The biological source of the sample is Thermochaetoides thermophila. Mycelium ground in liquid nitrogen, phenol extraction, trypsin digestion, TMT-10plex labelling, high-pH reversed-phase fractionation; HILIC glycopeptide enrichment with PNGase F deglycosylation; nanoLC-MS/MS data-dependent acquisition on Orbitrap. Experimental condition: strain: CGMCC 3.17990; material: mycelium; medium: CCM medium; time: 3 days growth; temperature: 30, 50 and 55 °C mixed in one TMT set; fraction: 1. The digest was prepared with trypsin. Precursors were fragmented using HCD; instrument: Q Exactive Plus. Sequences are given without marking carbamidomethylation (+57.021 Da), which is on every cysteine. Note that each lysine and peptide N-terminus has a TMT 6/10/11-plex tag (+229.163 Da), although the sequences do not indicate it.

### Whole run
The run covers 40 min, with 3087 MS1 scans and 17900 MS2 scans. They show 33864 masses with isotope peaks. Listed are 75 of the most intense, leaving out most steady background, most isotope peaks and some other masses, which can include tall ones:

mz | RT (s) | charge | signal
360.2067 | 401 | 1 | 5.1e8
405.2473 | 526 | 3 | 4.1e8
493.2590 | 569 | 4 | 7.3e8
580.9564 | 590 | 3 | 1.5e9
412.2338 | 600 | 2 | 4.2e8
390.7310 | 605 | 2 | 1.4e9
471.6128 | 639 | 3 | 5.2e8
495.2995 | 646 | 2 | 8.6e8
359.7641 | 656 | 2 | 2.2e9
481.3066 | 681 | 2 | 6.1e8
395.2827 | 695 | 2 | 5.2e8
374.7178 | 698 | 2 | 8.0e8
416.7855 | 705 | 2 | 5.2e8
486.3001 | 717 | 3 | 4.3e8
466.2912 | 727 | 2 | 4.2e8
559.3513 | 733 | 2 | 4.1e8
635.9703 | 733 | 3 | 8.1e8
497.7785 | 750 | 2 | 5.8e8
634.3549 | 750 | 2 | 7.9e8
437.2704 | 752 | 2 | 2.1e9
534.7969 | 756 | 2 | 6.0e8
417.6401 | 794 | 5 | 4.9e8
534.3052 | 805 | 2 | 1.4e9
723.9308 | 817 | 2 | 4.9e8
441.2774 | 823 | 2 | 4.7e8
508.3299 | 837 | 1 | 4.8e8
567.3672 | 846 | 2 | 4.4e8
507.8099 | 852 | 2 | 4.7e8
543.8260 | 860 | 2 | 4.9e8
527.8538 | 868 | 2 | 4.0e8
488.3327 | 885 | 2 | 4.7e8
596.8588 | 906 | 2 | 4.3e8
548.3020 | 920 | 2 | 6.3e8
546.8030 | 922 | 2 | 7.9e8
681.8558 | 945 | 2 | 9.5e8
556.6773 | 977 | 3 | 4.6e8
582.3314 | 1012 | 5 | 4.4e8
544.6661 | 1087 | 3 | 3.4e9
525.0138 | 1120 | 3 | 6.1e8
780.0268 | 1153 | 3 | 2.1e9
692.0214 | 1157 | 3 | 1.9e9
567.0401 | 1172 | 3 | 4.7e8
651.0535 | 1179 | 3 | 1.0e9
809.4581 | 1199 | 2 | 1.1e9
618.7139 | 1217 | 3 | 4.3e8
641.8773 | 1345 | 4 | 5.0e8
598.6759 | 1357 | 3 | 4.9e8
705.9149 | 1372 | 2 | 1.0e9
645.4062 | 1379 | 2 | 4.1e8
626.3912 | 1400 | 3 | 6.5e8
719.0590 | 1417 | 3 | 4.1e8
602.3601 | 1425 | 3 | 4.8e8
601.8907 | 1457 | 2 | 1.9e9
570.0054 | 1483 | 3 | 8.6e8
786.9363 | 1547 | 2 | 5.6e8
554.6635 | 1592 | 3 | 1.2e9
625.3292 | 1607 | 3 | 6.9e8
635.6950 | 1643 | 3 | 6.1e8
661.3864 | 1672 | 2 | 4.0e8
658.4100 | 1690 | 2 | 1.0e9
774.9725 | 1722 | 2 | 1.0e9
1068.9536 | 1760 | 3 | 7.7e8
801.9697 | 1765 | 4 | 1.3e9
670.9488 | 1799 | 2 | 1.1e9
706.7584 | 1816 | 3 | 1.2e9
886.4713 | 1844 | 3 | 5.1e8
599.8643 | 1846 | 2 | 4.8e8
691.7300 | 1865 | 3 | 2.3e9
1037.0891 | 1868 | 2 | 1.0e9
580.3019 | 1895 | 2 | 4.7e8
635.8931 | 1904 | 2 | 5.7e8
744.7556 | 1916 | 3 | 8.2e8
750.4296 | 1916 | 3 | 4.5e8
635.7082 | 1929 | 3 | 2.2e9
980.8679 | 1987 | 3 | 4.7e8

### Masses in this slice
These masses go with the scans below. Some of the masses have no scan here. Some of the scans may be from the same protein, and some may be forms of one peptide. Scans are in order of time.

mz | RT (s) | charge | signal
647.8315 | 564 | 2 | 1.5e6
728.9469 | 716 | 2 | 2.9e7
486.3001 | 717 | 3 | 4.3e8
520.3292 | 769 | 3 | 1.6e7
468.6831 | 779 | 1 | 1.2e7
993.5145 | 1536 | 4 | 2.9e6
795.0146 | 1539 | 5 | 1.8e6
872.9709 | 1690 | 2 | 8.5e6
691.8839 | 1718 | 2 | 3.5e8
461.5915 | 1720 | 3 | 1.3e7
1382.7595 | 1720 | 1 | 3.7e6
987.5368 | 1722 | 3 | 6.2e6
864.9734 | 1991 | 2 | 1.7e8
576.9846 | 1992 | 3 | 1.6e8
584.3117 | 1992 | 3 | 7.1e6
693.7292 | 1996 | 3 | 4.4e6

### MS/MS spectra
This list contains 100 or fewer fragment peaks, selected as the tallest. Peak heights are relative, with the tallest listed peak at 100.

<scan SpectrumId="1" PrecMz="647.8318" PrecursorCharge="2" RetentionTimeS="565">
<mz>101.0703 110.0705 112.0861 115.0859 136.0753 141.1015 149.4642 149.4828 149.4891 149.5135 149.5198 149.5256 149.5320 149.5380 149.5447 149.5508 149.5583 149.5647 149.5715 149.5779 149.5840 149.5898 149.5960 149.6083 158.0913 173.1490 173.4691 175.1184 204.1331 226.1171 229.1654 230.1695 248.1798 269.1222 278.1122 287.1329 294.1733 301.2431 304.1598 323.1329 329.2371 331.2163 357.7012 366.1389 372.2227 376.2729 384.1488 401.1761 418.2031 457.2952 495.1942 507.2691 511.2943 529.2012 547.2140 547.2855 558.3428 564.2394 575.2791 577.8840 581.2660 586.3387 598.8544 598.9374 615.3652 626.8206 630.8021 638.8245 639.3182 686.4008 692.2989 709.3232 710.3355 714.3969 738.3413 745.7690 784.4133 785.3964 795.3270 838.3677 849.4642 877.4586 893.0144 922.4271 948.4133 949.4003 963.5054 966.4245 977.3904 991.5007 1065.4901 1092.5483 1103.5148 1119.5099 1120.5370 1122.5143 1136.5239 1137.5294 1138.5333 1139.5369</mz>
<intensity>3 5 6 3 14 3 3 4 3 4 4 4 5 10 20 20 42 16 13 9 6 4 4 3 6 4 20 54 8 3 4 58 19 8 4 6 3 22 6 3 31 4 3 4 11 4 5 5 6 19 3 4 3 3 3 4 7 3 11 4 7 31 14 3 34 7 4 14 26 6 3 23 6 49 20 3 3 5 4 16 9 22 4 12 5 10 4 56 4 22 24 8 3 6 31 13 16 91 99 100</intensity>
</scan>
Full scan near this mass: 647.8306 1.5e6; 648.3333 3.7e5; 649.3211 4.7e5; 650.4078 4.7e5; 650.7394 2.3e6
Putative peptide: VQEQYNER
Confidence: very high, 99%
From: homogentisate 1,2-dioxygenase (CTHT_0044520, G0S946, Chaetomium thermophilum)
Identified fragments:
175.1184  y1
304.1598  y2
418.2031  y3
581.2660  y4
709.3232  y5
838.3677  y6
966.4245  y7
329.2371  b1
457.2952  b2
586.3387  b3
714.3969  b4
877.4586  b5
991.5007  b6
1120.5370  b7
158.0913  y1-17
287.1329  y2-17
401.1761  y3-17
564.2394  y4-17
692.2989  y5-17
948.4133  y7-18
949.4003  y7-17
1103.5148  b7-17
301.2431  a1
558.3428  a3
686.4008  a4
849.4642  a5
963.5054  a6
1092.5483  a7
638.8245  prec-18^2
639.3182  prec-17^2
101.0703  Imm-Q
112.0861  Imm-R-17
136.0753  Imm-Y
230.1695  intact tag

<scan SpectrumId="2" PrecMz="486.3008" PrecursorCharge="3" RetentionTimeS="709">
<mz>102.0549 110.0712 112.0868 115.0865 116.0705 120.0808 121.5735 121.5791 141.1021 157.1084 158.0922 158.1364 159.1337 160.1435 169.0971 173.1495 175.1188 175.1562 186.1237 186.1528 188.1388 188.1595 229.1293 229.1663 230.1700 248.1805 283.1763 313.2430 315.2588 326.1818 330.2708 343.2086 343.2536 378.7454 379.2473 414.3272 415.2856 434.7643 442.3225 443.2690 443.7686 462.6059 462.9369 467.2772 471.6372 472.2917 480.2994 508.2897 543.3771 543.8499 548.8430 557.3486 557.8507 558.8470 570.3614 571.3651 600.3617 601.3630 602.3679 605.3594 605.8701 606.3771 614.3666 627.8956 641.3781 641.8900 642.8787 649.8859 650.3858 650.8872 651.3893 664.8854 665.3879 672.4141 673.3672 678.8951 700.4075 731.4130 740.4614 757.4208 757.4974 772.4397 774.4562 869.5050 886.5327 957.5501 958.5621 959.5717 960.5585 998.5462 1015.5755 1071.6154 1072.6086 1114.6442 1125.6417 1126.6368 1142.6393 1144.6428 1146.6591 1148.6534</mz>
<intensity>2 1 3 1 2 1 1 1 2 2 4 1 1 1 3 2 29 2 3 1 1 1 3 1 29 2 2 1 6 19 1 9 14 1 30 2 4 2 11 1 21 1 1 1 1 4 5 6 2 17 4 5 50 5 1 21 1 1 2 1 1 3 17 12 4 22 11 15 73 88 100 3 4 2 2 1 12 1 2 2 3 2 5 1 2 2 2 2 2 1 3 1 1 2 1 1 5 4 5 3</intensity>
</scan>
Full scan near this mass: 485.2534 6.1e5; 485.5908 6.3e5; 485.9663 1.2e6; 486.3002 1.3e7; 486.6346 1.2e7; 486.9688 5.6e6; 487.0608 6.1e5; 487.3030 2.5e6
Putative peptide: LVEEGKPAR
Confidence: very high, 99%
From: homogentisate 1,2-dioxygenase (CTHT_0044520, G0S946, Chaetomium thermophilum)
Identified fragments:
175.1188  y1
343.2086  y3
379.2473  y5^2
886.5327  y6
443.7686  y6^2
1015.5755  y7
508.2897  y7^2
1114.6442  y8
343.2536  b1
442.3225  b2
571.3651  b3
700.4075  b4
557.8507  b6^2
606.3771  b7^2
641.8900  b8^2
157.1084  y1-18
158.0922  y1-17
229.1293  y2-17
326.1818  y3-17
740.4614  y5-17
869.5050  y6-17
434.7643  y6-18^2
998.5462  y7-17
548.8430  b6-18^2
315.2588  a1
414.3272  a2
672.4141  a4
480.2994  prec-18^3
641.3781  int(EGKP)
673.3672  int(EEGK)
102.0549  Imm-E
112.0868  Imm-R-17
230.1700  intact tag

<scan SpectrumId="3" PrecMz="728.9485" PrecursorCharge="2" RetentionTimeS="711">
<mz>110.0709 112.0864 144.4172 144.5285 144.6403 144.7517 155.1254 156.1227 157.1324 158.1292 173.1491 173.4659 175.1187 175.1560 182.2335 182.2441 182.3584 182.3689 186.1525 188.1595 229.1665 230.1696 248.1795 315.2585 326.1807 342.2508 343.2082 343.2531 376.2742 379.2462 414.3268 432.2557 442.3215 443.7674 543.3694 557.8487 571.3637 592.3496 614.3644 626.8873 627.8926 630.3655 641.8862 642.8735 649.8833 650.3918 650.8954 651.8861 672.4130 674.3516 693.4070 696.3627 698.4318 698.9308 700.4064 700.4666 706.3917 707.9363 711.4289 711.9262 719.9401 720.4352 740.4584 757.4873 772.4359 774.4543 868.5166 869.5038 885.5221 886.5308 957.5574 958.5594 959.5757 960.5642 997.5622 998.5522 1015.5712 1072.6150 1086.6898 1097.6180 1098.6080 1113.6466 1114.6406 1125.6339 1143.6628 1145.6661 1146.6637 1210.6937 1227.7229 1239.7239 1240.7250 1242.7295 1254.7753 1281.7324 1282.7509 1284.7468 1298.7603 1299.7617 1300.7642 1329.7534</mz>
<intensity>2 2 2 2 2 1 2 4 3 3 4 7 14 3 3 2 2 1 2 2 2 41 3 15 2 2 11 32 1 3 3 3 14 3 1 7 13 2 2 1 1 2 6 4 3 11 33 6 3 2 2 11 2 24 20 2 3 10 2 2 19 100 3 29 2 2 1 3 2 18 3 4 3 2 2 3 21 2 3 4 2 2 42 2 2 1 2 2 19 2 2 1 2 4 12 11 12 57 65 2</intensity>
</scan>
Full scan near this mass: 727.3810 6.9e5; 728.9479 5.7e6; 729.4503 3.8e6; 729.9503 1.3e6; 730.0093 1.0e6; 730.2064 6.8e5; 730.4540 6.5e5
The same neutral mass as scan 2, in a different charge state and at about the same time. The peaks in common include that scan's b8^2, y1, y3, y5^2, y6, y6^2, y7 and y8.
Putative peptide: LVEEGKPAR
Confidence: very high, 99%
From: homogentisate 1,2-dioxygenase (CTHT_0044520, G0S946, Chaetomium thermophilum)
Identified fragments:
175.1187  y1
343.2082  y3
700.4666  y4
757.4873  y5
379.2462  y5^2
886.5308  y6
443.7674  y6^2
1015.5712  y7
1114.6406  y8
343.2531  b1
442.3215  b2
571.3637  b3
700.4064  b4
557.8487  b6^2
641.8862  b8^2
326.1807  y3-17
740.4584  y5-17
868.5166  y6-18
869.5038  y6-17
997.5622  y7-18
998.5522  y7-17
1097.6180  y8-17
315.2585  a1
414.3268  a2
543.3694  a3
672.4130  a4
719.9401  prec-18^2
720.4352  prec-17^2
112.0864  Imm-R-17
230.1696  intact tag

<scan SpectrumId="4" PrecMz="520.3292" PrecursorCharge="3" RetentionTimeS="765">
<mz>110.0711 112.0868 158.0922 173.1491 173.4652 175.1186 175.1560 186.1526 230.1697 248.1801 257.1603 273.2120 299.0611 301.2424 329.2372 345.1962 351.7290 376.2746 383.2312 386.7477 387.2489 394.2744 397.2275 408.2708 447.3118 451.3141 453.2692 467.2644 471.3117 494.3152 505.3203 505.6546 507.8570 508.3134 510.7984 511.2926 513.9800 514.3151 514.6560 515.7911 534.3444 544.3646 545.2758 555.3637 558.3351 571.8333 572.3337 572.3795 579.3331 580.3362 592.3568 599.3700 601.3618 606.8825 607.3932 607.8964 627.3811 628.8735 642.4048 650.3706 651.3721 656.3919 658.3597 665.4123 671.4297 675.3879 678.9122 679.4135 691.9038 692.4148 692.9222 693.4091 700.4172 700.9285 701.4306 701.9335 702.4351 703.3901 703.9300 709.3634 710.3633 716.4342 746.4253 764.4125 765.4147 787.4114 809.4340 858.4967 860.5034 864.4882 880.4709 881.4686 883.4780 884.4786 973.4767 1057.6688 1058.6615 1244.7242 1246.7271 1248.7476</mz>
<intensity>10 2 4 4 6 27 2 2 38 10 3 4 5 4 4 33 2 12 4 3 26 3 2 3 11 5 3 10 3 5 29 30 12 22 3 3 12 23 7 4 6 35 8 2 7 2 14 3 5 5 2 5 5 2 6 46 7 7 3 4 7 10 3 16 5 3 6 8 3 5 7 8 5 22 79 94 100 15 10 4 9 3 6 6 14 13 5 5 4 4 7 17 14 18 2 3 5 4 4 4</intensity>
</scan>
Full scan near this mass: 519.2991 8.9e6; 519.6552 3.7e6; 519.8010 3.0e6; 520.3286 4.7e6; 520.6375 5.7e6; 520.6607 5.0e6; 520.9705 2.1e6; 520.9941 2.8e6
Putative peptide: N(+0.98)AELKPAK
Confidence: very high, 99%
From: homogentisate 1,2-dioxygenase (CTHT_0044520, G0S946, Chaetomium thermophilum)
Identified fragments:
376.2746  y1
447.3118  y2
544.3646  y3
451.3141  y4^2
507.8570  y5^2
572.3795  y6^2
607.8964  y7^2
345.1962  b1
545.2758  b3
658.3597  b4
508.3134  b5^2
592.3568  b7^2
514.6560  prec-17^3
230.1697  intact tag

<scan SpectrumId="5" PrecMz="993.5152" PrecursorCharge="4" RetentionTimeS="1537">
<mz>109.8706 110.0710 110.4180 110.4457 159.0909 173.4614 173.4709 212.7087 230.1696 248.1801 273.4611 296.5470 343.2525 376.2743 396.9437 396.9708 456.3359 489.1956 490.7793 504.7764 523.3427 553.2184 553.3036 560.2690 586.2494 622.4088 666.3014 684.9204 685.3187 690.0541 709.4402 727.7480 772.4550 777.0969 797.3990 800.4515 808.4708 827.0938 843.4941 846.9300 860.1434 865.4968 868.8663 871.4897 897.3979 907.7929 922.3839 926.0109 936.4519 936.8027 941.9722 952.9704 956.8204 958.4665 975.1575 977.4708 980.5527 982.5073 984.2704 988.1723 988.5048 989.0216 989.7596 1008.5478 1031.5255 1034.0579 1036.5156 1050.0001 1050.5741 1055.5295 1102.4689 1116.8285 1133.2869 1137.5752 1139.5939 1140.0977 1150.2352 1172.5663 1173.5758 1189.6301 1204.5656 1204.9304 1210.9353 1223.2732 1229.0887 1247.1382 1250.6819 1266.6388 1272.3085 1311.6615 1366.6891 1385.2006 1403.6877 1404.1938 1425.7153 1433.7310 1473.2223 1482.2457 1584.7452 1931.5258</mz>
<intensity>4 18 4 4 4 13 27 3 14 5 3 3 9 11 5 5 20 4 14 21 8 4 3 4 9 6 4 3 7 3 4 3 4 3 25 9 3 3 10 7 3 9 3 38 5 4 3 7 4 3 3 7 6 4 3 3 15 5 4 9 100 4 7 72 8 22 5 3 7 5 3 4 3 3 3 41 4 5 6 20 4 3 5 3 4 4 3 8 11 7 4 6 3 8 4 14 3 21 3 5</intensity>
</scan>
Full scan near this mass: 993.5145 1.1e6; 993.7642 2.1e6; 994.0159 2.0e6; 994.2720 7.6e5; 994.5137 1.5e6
Putative peptide: ILPSCAHPPFEDVPDSEKNESLGQGGEVFK
Confidence: very high, 99%
From: homogentisate 1,2-dioxygenase (CTHT_0044520, G0S946, Chaetomium thermophilum)
Identified fragments:
376.2743  y1
523.3427  y2
622.4088  y3
808.4708  y5
865.4968  y6
1050.5741  y8
1250.6819  y10
926.0109  y13^2
1034.0579  y15^2
1140.0977  y17^2
1189.6301  y18^2
1247.1382  y19^2
1311.6615  y20^2
1385.2006  y21^2
1433.7310  y22^2
1482.2457  y23^2
988.5048  y23^3
1172.5663  y28^3
343.2525  b1
456.3359  b2
800.4515  b5
871.4897  b6
1008.5478  b7
504.7764  b7^2
553.3036  b8^2
797.3990  b12^2
846.9300  b13^2
952.9704  b15^2
907.7929  b20^3
936.8027  b21^3
1150.2352  b28^3
772.4550  a5
843.4941  a6
980.5527  a7
989.0216  prec-18^4
489.1956  int(PFED)
553.2184  int(PSCAH)
586.2494  int(PPFED)
685.3187  int(PPFEDV)
110.0710  Imm-H
230.1696  intact tag

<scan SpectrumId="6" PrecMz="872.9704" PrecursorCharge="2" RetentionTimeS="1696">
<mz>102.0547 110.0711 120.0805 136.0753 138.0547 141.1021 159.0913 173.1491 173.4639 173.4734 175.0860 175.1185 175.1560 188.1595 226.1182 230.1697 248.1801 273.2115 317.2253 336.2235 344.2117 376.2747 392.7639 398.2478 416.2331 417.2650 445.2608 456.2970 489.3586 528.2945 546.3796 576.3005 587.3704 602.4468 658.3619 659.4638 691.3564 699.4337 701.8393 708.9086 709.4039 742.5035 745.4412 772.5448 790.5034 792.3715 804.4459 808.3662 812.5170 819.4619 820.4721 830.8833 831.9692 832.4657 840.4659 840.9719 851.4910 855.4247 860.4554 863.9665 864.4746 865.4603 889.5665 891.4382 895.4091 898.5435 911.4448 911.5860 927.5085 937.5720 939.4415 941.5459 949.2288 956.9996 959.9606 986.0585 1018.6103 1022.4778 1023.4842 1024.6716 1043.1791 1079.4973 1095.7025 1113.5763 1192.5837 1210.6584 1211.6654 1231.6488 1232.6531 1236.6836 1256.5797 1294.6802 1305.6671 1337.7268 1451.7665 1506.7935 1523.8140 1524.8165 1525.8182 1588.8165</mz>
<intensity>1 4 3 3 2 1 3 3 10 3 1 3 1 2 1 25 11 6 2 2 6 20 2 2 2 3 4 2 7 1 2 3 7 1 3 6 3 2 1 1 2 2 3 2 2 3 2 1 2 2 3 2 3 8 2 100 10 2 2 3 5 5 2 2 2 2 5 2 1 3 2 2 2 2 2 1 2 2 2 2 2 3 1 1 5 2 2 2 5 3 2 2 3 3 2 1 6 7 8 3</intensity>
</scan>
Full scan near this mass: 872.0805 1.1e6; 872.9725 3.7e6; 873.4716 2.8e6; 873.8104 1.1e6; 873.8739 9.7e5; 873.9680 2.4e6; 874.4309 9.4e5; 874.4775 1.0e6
Putative peptide: NTM(+15.99)SEFMGLIK
Confidence: low, 60%
Next best: NTMSEFM(+15.99)GLIK [very low, 35%]
Too few site-determining ions to place the modification firmly.
From: homogentisate 1,2-dioxygenase (CTHT_0044520, G0S946, Chaetomium thermophilum)
Identified fragments for the leading candidate:
376.2747  y1
489.3586  y2
602.4468  y3
659.4638  y4
790.5034  y5
937.5720  y6
344.2117  b1
445.2608  b2
808.3662  b5
1256.5797  b9
1236.6836  y9-64
1337.7268  y10-64
528.2945  b3-64
891.4382  b6-64
1022.4778  b7-64
1079.4973  b8-64
1192.5837  b9-64
1305.6671  b10-64
417.2650  a2
840.9719  prec-64^2
863.9665  prec-18^2
102.0547  Imm-E
120.0805  Imm-F
230.1697  intact tag
864.4746  prec-18^2 isotope
1023.4842  b7-64 isotope

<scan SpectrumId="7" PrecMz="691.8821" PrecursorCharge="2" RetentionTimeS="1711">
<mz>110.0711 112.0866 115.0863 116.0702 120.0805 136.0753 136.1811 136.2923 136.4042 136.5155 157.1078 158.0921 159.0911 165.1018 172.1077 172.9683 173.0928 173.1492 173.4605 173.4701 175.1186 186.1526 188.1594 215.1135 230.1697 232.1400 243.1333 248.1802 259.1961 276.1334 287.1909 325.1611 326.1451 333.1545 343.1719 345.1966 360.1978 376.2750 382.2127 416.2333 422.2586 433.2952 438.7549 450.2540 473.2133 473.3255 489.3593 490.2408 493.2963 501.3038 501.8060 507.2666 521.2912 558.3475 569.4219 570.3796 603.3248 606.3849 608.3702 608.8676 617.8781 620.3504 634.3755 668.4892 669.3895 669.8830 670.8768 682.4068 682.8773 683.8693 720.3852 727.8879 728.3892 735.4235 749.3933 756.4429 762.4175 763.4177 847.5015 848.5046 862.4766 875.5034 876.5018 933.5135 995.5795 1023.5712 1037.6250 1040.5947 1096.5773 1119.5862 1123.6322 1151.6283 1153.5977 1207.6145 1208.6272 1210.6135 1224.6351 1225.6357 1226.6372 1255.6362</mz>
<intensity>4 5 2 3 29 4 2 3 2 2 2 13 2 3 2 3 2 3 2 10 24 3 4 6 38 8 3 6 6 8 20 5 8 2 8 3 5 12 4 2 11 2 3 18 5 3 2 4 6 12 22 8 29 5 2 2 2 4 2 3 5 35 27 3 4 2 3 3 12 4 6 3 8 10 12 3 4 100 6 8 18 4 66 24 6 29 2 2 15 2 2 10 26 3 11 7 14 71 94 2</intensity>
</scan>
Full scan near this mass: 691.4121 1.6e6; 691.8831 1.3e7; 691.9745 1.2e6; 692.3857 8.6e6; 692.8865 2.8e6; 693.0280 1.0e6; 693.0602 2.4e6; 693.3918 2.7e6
Putative peptide: GYALELFQGR
Confidence: very high, 99%
From: homogentisate 1,2-dioxygenase (CTHT_0044520, G0S946, Chaetomium thermophilum)
Identified fragments:
175.1186  y1
232.1400  y2
360.1978  y3
507.2666  y4
620.3504  y5
749.3933  y6
862.4766  y7
933.5135  y8
1096.5773  y9
287.1909  b1
450.2540  b2
521.2912  b3
634.3755  b4
763.4177  b5
876.5018  b6
1023.5712  b7
1151.6283  b8
157.1078  y1-18
158.0921  y1-17
215.1135  y2-17
343.1719  y3-17
490.2408  y4-17
603.3248  y5-17
259.1961  a1
422.2586  a2
493.2963  a3
735.4235  a5
848.5046  a6
995.5795  a7
1123.6322  a8
682.8773  prec-18^2
243.1333  int(LE)
276.1334  int(FQ)
333.1545  int(FQG)
112.0866  Imm-R-17
120.0805  Imm-F
136.0753  Imm-Y
230.1697  intact tag

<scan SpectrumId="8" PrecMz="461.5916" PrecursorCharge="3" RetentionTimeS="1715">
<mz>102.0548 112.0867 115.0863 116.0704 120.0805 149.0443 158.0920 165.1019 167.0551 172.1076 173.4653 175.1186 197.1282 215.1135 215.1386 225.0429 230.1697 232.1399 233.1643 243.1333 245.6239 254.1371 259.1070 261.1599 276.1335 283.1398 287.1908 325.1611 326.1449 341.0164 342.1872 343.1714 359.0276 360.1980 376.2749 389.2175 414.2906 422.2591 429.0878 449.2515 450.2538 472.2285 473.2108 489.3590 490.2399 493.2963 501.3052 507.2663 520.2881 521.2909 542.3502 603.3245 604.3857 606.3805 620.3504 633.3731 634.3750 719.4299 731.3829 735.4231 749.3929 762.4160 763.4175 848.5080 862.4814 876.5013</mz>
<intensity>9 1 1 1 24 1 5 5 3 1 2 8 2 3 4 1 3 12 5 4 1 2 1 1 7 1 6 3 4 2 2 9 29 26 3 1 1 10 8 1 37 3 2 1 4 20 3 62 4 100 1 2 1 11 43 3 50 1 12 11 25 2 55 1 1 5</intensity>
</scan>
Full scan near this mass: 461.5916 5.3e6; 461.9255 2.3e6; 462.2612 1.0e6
Same neutral mass as scan 7, in a different charge state and at about the same time. Recurring here: scan 7's b6, y1, y2, y3, y4, y5, y6 and y7.
Putative peptide: GYALELFQGR
Confidence: very high, 99%
From: homogentisate 1,2-dioxygenase (CTHT_0044520, G0S946, Chaetomium thermophilum)
Identified fragments:
175.1186  y1
232.1399  y2
360.1980  y3
507.2663  y4
254.1371  y4^2
620.3504  y5
749.3929  y6
862.4814  y7
287.1908  b1
450.2538  b2
521.2909  b3
634.3750  b4
763.4175  b5
876.5013  b6
158.0920  y1-17
215.1135  y2-17
342.1872  y3-18
343.1714  y3-17
490.2399  y4-17
245.6239  y4-17^2
603.3245  y5-17
731.3829  y6-18
422.2591  a2
493.2963  a3
606.3805  a4
735.4231  a5
848.5080  a6
215.1386  int(LE-28)
233.1643  int(LF-28)
243.1333  int(LE)
261.1599  int(LF)
276.1335  int(FQ)
389.2175  int(LFQ)
102.0548  Imm-E
112.0867  Imm-R-17
120.0805  Imm-F
230.1697  intact tag

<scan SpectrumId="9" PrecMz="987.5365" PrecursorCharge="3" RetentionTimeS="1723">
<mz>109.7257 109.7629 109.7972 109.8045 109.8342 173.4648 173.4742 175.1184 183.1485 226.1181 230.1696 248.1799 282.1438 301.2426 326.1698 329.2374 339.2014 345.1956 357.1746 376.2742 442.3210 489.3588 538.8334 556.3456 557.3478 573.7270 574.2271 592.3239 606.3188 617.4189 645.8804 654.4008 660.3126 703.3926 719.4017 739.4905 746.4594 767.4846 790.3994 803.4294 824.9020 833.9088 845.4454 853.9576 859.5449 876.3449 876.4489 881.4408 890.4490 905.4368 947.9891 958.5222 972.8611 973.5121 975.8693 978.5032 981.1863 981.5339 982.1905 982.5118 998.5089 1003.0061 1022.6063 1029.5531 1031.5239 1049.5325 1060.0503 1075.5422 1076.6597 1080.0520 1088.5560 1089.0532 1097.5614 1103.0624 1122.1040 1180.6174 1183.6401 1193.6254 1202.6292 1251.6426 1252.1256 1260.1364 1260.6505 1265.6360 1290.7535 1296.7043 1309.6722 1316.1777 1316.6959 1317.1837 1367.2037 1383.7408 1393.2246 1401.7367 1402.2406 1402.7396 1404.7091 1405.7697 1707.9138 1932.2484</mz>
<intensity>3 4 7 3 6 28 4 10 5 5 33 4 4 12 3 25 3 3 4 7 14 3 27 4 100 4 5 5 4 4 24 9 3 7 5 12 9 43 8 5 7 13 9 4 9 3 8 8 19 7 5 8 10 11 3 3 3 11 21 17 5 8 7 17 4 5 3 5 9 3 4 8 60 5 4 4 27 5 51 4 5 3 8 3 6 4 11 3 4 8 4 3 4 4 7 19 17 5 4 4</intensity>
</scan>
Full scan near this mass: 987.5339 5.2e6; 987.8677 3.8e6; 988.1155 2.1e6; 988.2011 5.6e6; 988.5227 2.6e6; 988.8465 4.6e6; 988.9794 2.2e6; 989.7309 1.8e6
Putative peptide: VLDPIPTTGMTAEDVDKLTQTTR
Confidence: very high, 99%
From: 1-acyl-sn-glycerol-3-phosphate acyltransferase (CTHT_0070190, G0SHJ0, Chaetomium thermophilum)
Identified fragments:
175.1184  y1
606.3188  y5
719.4017  y6
1076.6597  y7
538.8334  y7^2
1290.7535  y9
645.8804  y9^2
1405.7697  y10
703.3926  y10^2
803.4294  y12^2
853.9576  y13^2
947.9891  y15^2
998.5089  y16^2
1097.5614  y18^2
1202.6292  y20^2
1260.1364  y21^2
1316.6959  y22^2
329.2374  b1
442.3210  b2
557.3478  b3
654.4008  b4
767.4846  b5
845.4454  y13-17^2
1088.5560  y18-18^2
1089.0532  y18-17^2
1193.6254  y20-18^2
301.2426  a1
739.4905  a5
981.5339  prec-18^3
326.1698  int(LDP)
357.1746  int(PTTG)
230.1696  intact tag

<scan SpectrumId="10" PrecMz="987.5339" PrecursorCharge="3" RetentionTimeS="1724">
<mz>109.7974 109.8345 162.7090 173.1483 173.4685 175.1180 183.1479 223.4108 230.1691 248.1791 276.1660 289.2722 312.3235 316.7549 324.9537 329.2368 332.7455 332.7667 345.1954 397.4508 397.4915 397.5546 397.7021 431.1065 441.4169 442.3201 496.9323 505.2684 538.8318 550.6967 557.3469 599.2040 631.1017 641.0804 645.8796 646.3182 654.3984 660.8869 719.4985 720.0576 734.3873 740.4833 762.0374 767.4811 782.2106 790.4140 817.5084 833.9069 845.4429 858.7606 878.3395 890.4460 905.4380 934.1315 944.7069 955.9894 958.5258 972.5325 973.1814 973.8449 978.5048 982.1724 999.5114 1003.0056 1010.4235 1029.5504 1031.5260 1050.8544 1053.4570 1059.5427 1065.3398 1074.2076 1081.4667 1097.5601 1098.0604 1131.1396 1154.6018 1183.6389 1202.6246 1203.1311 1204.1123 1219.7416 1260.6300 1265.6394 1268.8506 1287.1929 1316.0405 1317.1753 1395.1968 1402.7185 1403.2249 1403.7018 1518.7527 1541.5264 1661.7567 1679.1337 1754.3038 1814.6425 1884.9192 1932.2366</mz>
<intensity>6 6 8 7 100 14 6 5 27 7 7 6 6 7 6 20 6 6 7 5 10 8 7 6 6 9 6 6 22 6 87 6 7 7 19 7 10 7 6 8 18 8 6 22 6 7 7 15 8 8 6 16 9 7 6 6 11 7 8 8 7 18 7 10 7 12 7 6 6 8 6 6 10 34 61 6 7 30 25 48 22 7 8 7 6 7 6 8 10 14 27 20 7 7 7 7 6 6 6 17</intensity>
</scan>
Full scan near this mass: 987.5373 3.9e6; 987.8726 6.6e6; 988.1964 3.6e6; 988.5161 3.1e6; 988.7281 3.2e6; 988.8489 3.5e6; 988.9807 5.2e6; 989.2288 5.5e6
The same precursor as scan 9 and at about the same time. The peaks in common include scan 9's b3, b4, b5, y1, y7^2, y9^2, y18^2 and y20^2.
Putative peptide: VLDPIPTTGMTAEDVDKLTQTTR
Confidence: high, 90%
From: 1-acyl-sn-glycerol-3-phosphate acyltransferase (CTHT_0070190, G0SHJ0, Chaetomium thermophilum)
Identified fragments:
175.1180  y1
276.1660  y2
505.2684  y4
538.8318  y7^2
645.8796  y9^2
1097.5601  y18^2
1202.6246  y20^2
329.2368  b1
442.3201  b2
557.3469  b3
654.3984  b4
767.4811  b5
1884.9192  b16
845.4429  y13-17^2
230.1691  intact tag
1098.0604  y18^2 isotope
1203.1311  y20^2 isotope
Probable co-eluting peptide: DSSGTIDREEFLSLPQISSNPLATR, charge 3, m/z 988.18; its peaks: b6 790.4140, b7 905.4380, y9 958.5258, y11 1183.6389

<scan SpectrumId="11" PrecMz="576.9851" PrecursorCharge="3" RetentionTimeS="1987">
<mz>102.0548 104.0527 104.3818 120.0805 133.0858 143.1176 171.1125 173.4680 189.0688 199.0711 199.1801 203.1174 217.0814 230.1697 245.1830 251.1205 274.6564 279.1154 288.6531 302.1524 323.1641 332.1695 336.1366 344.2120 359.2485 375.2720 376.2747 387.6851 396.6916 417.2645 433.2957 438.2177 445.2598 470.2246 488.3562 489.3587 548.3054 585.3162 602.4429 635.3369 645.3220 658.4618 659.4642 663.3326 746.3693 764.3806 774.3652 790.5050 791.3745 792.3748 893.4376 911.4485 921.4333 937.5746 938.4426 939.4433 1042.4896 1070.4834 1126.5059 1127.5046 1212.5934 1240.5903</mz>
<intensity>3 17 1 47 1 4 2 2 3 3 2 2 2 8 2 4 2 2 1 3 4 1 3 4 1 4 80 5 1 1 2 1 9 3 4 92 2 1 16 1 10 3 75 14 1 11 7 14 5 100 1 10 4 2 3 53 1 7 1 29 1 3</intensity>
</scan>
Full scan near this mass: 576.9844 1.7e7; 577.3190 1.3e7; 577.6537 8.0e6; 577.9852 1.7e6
Putative peptide: NTMSEFMGLIK
Confidence: very high, 99%
From: homogentisate 1,2-dioxygenase (CTHT_0044520, G0S946, Chaetomium thermophilum)
Identified fragments:
376.2747  y1
489.3587  y2
245.1830  y2^2
602.4429  y3
659.4642  y4
790.5050  y5
937.5746  y6
344.2120  b1
445.2598  b2
663.3326  b4
792.3748  b5
939.4433  b6
1070.4834  b7
1127.5046  b8
1240.5903  b9
359.2485  y1-17
645.3220  b4-18
774.3652  b5-18
921.4333  b6-18
417.2645  a2
548.3054  a3
635.3369  a4
764.3806  a5
911.4485  a6
1042.4896  a7
1212.5934  a9
143.1176  int(GL-28)
171.1125  int(GL)
189.0688  int(MG)
199.0711  int(SE-18)
217.0814  int(SE)
251.1205  int(FM-28)
279.1154  int(FM)
302.1524  int(MGL)
336.1366  int(FMG)
102.0548  Imm-E
104.0527  Imm-M
120.0805  Imm-F
230.1697  intact tag

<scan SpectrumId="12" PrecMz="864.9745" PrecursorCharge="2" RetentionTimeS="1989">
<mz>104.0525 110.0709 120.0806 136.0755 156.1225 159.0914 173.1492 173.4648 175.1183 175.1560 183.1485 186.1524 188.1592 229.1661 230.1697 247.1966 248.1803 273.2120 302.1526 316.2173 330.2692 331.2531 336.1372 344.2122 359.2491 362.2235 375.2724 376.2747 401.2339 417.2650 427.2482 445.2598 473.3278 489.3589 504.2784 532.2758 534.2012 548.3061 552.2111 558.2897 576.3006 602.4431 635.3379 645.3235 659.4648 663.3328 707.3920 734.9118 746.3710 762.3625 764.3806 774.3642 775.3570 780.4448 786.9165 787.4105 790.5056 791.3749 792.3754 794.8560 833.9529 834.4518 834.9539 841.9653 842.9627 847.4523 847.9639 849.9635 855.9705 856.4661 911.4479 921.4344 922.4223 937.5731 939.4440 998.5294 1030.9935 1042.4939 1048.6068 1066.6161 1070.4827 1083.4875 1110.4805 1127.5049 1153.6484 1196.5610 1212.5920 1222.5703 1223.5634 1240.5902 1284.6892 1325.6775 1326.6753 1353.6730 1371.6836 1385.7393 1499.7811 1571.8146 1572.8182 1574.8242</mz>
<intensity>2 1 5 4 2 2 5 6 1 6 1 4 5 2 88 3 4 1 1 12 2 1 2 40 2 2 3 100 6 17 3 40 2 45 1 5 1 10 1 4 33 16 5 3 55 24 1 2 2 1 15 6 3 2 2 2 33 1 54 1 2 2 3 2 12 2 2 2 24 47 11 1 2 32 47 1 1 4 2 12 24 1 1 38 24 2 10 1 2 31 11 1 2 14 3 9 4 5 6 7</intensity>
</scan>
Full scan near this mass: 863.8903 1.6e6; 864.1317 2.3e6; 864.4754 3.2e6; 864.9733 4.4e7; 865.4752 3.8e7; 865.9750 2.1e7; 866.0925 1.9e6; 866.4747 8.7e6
The same neutral mass as scan 11, in a different charge state and at about the same time. Shared peaks include that scan's b8, b9, y1, y2, y3, y4, y5 and y6.
Putative peptide: NTMSEFMGLIK
Confidence: very high, 99%
From: homogentisate 1,2-dioxygenase (CTHT_0044520, G0S946, Chaetomium thermophilum)
Identified fragments:
376.2747  y1
489.3589  y2
602.4431  y3
659.4648  y4
790.5056  y5
937.5731  y6
1066.6161  y7
1153.6484  y8
1284.6892  y9
1385.7393  y10
344.2122  b1
445.2598  b2
576.3006  b3
663.3328  b4
792.3754  b5
939.4440  b6
1070.4827  b7
1127.5049  b8
1240.5902  b9
1353.6730  b10
359.2491  y1-17
1048.6068  y7-18
427.2482  b2-18
558.2897  b3-18
645.3235  b4-18
774.3642  b5-18
921.4344  b6-18
922.4223  b6-17
1110.4805  b8-17
1222.5703  b9-18
1223.5634  b9-17
316.2173  a1
417.2650  a2
548.3061  a3
635.3379  a4
764.3806  a5
911.4479  a6
1042.4939  a7
1212.5920  a9
1325.6775  a10
855.9705  prec-18^2
856.4661  prec-17^2
302.1526  int(MGL)
336.1372  int(FMG)
104.0525  Imm-M
120.0806  Imm-F
230.1697  intact tag
1326.6753  a10 isotope

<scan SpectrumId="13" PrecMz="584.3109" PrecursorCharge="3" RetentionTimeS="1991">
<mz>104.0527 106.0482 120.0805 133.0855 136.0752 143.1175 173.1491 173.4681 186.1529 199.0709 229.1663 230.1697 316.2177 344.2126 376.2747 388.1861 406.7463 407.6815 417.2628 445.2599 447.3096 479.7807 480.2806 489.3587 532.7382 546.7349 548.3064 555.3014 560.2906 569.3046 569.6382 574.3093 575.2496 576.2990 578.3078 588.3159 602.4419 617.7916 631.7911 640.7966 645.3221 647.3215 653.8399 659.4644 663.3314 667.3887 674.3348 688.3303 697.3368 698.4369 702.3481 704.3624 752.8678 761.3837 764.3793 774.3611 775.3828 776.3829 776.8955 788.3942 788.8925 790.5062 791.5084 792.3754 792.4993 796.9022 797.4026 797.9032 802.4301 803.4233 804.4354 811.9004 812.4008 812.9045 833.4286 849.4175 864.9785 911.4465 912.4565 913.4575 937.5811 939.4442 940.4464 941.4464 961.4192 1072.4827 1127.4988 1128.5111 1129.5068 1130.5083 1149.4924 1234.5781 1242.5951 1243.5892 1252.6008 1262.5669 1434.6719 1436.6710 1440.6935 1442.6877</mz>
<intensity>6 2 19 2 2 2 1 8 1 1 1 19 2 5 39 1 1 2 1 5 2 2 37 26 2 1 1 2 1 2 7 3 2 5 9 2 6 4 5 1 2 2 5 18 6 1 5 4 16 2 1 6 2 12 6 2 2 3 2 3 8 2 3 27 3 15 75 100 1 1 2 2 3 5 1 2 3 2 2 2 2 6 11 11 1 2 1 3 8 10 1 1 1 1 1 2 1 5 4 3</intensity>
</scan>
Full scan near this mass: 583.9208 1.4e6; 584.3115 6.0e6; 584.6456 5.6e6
Against scan 12, the neutral mass is about 21.98 Da heavier. Shared peaks include scan 12's b3, b4, y1, y2, y3, y4, y5 and y6. Moved by the same mass: scan 12's b6 to 961.4192, b8 to 1149.4924, b9 to 1262.5669.
Putative peptide: NTMSEFMGLIK and a sodium ion in place of a proton (+21.982 Da), position not fixed by the fragments
Confidence: high, 90%
From: homogentisate 1,2-dioxygenase (CTHT_0044520, G0S946, Chaetomium thermophilum)
Identified fragments:
376.2747  y1
489.3587  y2
602.4419  y3
659.4644  y4
790.5062  y5
937.5811  y6
588.3159  y8^2
653.8399  y9^2
704.3624  y10^2
344.2126  b1
445.2599  b2
576.2990  b3
663.3314  b4
961.4192  b6
1149.4924  b8
1262.5669  b9
645.3221  b4-18
316.2177  a1
417.2628  a2
548.3064  a3
1234.5781  a9
578.3078  prec-18^3
104.0527  Imm-M
120.0805  Imm-F
230.1697  intact tag

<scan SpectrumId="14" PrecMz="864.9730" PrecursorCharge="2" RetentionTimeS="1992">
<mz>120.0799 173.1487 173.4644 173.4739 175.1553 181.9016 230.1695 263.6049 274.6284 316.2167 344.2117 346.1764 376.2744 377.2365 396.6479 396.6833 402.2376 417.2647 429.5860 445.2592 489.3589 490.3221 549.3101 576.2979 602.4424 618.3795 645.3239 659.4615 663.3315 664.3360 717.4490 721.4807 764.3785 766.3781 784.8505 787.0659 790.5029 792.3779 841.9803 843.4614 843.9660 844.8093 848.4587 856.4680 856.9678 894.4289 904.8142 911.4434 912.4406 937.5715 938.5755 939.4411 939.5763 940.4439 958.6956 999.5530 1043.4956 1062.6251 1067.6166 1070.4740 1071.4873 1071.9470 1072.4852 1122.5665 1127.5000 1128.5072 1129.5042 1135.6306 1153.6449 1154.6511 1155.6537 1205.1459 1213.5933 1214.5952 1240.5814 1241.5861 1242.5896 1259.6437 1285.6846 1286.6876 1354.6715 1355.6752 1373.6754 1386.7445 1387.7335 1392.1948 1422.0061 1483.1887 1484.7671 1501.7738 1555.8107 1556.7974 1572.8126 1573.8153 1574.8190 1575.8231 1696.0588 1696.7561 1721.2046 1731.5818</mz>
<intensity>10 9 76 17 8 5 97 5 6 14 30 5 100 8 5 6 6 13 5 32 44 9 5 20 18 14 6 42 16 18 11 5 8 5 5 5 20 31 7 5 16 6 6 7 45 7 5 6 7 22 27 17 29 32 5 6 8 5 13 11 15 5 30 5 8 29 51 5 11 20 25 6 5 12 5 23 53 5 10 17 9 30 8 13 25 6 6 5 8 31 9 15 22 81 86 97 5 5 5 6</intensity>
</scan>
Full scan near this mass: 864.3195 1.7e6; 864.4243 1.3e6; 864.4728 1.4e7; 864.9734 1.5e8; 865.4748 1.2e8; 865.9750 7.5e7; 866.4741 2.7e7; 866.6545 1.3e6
Same neutral mass as scan 11, at another charge and at about the same time. The peaks in common include scan 11's b8, b9, y1, y2, y3, y4, y5 and y6.
Putative peptide: NTMSEFMGLIK
Confidence: very high, 99%
From: homogentisate 1,2-dioxygenase (CTHT_0044520, G0S946, Chaetomium thermophilum)
Identified fragments:
376.2744  y1
489.3589  y2
602.4424  y3
659.4615  y4
790.5029  y5
937.5715  y6
1153.6449  y8
344.2117  b1
445.2592  b2
576.2979  b3
663.3315  b4
792.3779  b5
939.4411  b6
1070.4740  b7
1127.5000  b8
1240.5814  b9
1135.6306  y8-18
645.3239  b4-18
316.2167  a1
417.2647  a2
764.3785  a5
911.4434  a6
120.0799  Imm-F
230.1695  intact tag

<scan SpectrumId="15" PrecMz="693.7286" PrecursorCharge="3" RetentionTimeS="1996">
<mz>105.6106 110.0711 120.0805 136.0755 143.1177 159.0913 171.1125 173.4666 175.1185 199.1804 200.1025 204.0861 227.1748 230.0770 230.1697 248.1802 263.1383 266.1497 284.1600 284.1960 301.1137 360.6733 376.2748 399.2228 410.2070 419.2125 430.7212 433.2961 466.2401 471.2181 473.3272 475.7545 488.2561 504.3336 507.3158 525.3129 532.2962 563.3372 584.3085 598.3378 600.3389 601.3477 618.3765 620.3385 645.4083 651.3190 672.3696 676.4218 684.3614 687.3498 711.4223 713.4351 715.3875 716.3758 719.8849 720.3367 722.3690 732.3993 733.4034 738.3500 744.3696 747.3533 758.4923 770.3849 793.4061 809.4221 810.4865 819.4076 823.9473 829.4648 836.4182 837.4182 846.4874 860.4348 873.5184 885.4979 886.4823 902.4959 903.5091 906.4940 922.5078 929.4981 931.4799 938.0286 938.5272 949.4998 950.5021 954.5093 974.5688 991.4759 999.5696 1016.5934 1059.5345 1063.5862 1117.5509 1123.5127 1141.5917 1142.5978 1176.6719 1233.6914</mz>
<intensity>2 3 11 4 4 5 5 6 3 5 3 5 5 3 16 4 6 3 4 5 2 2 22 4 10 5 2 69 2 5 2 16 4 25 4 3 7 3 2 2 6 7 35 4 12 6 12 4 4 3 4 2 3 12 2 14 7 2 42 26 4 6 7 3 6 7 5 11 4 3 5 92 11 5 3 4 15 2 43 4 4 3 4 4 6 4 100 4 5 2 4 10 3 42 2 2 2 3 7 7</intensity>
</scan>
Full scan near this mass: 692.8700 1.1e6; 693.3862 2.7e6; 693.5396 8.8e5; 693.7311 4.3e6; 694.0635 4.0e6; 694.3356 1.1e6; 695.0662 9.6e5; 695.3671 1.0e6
Putative peptide: EEYSVLLLGLDNAGK
Confidence: very high, 99%
From: Putative ADP-ribosylation factor (CTHT_0027500, G0S756, Chaetomium thermophilum)
Identified fragments:
376.2748  y1
433.2961  y2
504.3336  y3
618.3765  y4
733.4034  y5
846.4874  y6
903.5091  y7
1016.5934  y8
488.2561  b2
651.3190  b3
738.3500  b4
837.4182  b5
950.5021  b6
1063.5862  b7
1176.6719  b8
1233.6914  b9
601.3477  y4-17
715.3875  y5-18
716.3758  y5-17
829.4648  y6-17
885.4979  y7-18
886.4823  y7-17
999.5696  y8-17
720.3367  b4-18
819.4076  b5-18
809.4221  a5
922.5078  a6
143.1177  int(LG-28)
171.1125  int(LG)
199.1804  int(LL-28)
227.1748  int(LL)
230.0770  int(DN)
284.1960  int(LLG)
301.1137  int(DNA)
399.2228  int(LGLD)
136.0755  Imm-Y
230.1697  intact tag
Probable co-eluting peptide: AMEEGLAQLLAGCEK, charge 3, m/z 693.37; its peaks: y4 722.3690, b5 747.3533, y5 793.4061, b6 860.4348, y6 906.4940, b7 931.4799, b8 1059.5345

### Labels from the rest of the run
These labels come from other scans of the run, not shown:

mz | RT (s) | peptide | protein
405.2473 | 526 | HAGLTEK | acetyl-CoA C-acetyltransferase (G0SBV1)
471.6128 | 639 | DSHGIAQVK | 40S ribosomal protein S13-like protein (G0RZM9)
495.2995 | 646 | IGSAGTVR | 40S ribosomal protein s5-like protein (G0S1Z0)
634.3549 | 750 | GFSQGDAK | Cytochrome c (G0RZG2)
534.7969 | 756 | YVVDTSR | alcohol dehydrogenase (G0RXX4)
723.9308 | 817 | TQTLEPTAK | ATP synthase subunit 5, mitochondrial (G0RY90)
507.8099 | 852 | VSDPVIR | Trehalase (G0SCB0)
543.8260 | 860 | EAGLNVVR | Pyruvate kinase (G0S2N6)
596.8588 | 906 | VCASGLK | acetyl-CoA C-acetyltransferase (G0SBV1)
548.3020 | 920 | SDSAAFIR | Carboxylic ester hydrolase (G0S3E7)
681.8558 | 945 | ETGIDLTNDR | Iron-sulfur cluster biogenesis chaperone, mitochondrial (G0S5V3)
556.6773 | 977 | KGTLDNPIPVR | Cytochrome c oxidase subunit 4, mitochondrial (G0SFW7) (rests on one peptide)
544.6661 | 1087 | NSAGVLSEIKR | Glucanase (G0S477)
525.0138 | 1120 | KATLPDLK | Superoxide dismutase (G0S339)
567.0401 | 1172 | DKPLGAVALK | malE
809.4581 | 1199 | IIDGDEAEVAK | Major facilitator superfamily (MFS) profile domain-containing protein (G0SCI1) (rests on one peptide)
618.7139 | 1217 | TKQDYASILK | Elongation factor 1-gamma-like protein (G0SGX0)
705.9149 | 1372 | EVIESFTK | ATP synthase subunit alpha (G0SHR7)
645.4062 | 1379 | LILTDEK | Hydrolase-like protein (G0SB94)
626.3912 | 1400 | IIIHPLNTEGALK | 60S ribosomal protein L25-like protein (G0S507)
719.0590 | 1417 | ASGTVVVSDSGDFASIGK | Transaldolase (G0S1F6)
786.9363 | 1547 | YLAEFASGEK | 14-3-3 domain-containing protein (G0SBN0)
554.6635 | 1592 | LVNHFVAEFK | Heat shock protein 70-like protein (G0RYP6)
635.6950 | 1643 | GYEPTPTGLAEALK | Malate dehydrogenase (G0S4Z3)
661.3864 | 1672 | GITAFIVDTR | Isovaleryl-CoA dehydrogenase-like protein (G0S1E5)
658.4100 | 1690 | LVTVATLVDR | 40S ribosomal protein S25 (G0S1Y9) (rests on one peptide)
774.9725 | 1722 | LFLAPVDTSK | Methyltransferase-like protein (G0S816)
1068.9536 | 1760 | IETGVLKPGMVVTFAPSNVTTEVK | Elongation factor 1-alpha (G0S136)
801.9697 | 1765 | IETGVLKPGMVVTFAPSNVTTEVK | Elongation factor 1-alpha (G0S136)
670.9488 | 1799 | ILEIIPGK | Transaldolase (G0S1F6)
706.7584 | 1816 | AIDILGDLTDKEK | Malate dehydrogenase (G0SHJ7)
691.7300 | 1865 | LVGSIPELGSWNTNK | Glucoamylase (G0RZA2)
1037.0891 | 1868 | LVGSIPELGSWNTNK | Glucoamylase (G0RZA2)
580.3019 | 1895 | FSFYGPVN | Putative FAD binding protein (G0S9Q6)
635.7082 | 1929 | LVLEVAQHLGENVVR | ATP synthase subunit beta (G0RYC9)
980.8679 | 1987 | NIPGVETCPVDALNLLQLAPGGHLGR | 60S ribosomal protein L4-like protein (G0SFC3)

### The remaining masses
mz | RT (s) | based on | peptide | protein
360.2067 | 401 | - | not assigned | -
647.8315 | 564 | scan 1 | VQEQYNER | homogentisate 1,2-dioxygenase (G0S946)
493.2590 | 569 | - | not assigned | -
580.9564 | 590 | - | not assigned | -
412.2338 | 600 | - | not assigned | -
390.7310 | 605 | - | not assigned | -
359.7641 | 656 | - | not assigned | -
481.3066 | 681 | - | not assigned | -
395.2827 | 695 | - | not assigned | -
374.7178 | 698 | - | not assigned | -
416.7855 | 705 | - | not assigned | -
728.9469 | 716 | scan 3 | LVEEGKPAR | homogentisate 1,2-dioxygenase (G0S946)
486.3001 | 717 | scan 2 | LVEEGKPAR | homogentisate 1,2-dioxygenase (G0S946)
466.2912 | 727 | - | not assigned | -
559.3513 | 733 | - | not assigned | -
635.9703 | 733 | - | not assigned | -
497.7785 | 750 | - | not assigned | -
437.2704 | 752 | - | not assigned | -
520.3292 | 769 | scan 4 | N(+0.98)AELKPAK | homogentisate 1,2-dioxygenase (G0S946)
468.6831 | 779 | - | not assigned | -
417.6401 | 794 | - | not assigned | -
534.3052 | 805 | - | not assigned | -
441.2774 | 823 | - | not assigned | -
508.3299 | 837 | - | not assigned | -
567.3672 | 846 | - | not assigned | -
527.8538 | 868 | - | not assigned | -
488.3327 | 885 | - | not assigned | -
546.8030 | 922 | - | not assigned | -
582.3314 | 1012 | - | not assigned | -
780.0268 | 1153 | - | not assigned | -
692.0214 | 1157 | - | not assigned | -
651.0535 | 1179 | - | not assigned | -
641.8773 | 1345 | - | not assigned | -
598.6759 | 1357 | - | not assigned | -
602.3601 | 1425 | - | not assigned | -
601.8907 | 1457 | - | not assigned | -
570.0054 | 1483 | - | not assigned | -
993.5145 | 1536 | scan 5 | ILPSCAHPPFEDVPDSEKNESLGQGGEVFK | homogentisate 1,2-dioxygenase (G0S946)
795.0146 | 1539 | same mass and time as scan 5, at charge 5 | ILPSCAHPPFEDVPDSEKNESLGQGGEVFK | homogentisate 1,2-dioxygenase (G0S946)
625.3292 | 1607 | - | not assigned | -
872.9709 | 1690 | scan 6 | NTM(+15.99)SEFMGLIK (site uncertain) | homogentisate 1,2-dioxygenase (G0S946)
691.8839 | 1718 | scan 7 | GYALELFQGR | homogentisate 1,2-dioxygenase (G0S946)
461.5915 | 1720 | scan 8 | GYALELFQGR | homogentisate 1,2-dioxygenase (G0S946)
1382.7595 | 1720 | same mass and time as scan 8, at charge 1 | GYALELFQGR | homogentisate 1,2-dioxygenase (G0S946)
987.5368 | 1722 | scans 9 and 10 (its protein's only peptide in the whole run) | VLDPIPTTGMTAEDVDKLTQTTR | 1-acyl-sn-glycerol-3-phosphate acyltransferase (G0SHJ0) (rests on one peptide)
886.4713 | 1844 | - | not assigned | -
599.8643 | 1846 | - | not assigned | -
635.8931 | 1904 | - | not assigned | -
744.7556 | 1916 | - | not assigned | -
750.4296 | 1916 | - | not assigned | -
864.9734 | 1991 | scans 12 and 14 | NTMSEFMGLIK | homogentisate 1,2-dioxygenase (G0S946)
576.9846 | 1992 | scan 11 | NTMSEFMGLIK | homogentisate 1,2-dioxygenase (G0S946)
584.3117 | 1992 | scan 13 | NTMSEFMGLIK with a sodium ion in place of a proton (+21.982 Da) (unlocalised) | homogentisate 1,2-dioxygenase (G0S946)
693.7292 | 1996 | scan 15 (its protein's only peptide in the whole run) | EEYSVLLLGLDNAGK | Putative ADP-ribosylation factor (G0S756) (rests on one peptide)

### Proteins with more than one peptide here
- Scans 1, 2, 3, 4, 5, 6, 7, 8, 11, 12, 13 and 14: 6 peptides of homogentisate 1,2-dioxygenase (CTHT_0044520, G0S946, Chaetomium thermophilum). These scans cover residues 70-99, 203-221, 357-367, 406-413 and 442-449 of its 471 residues.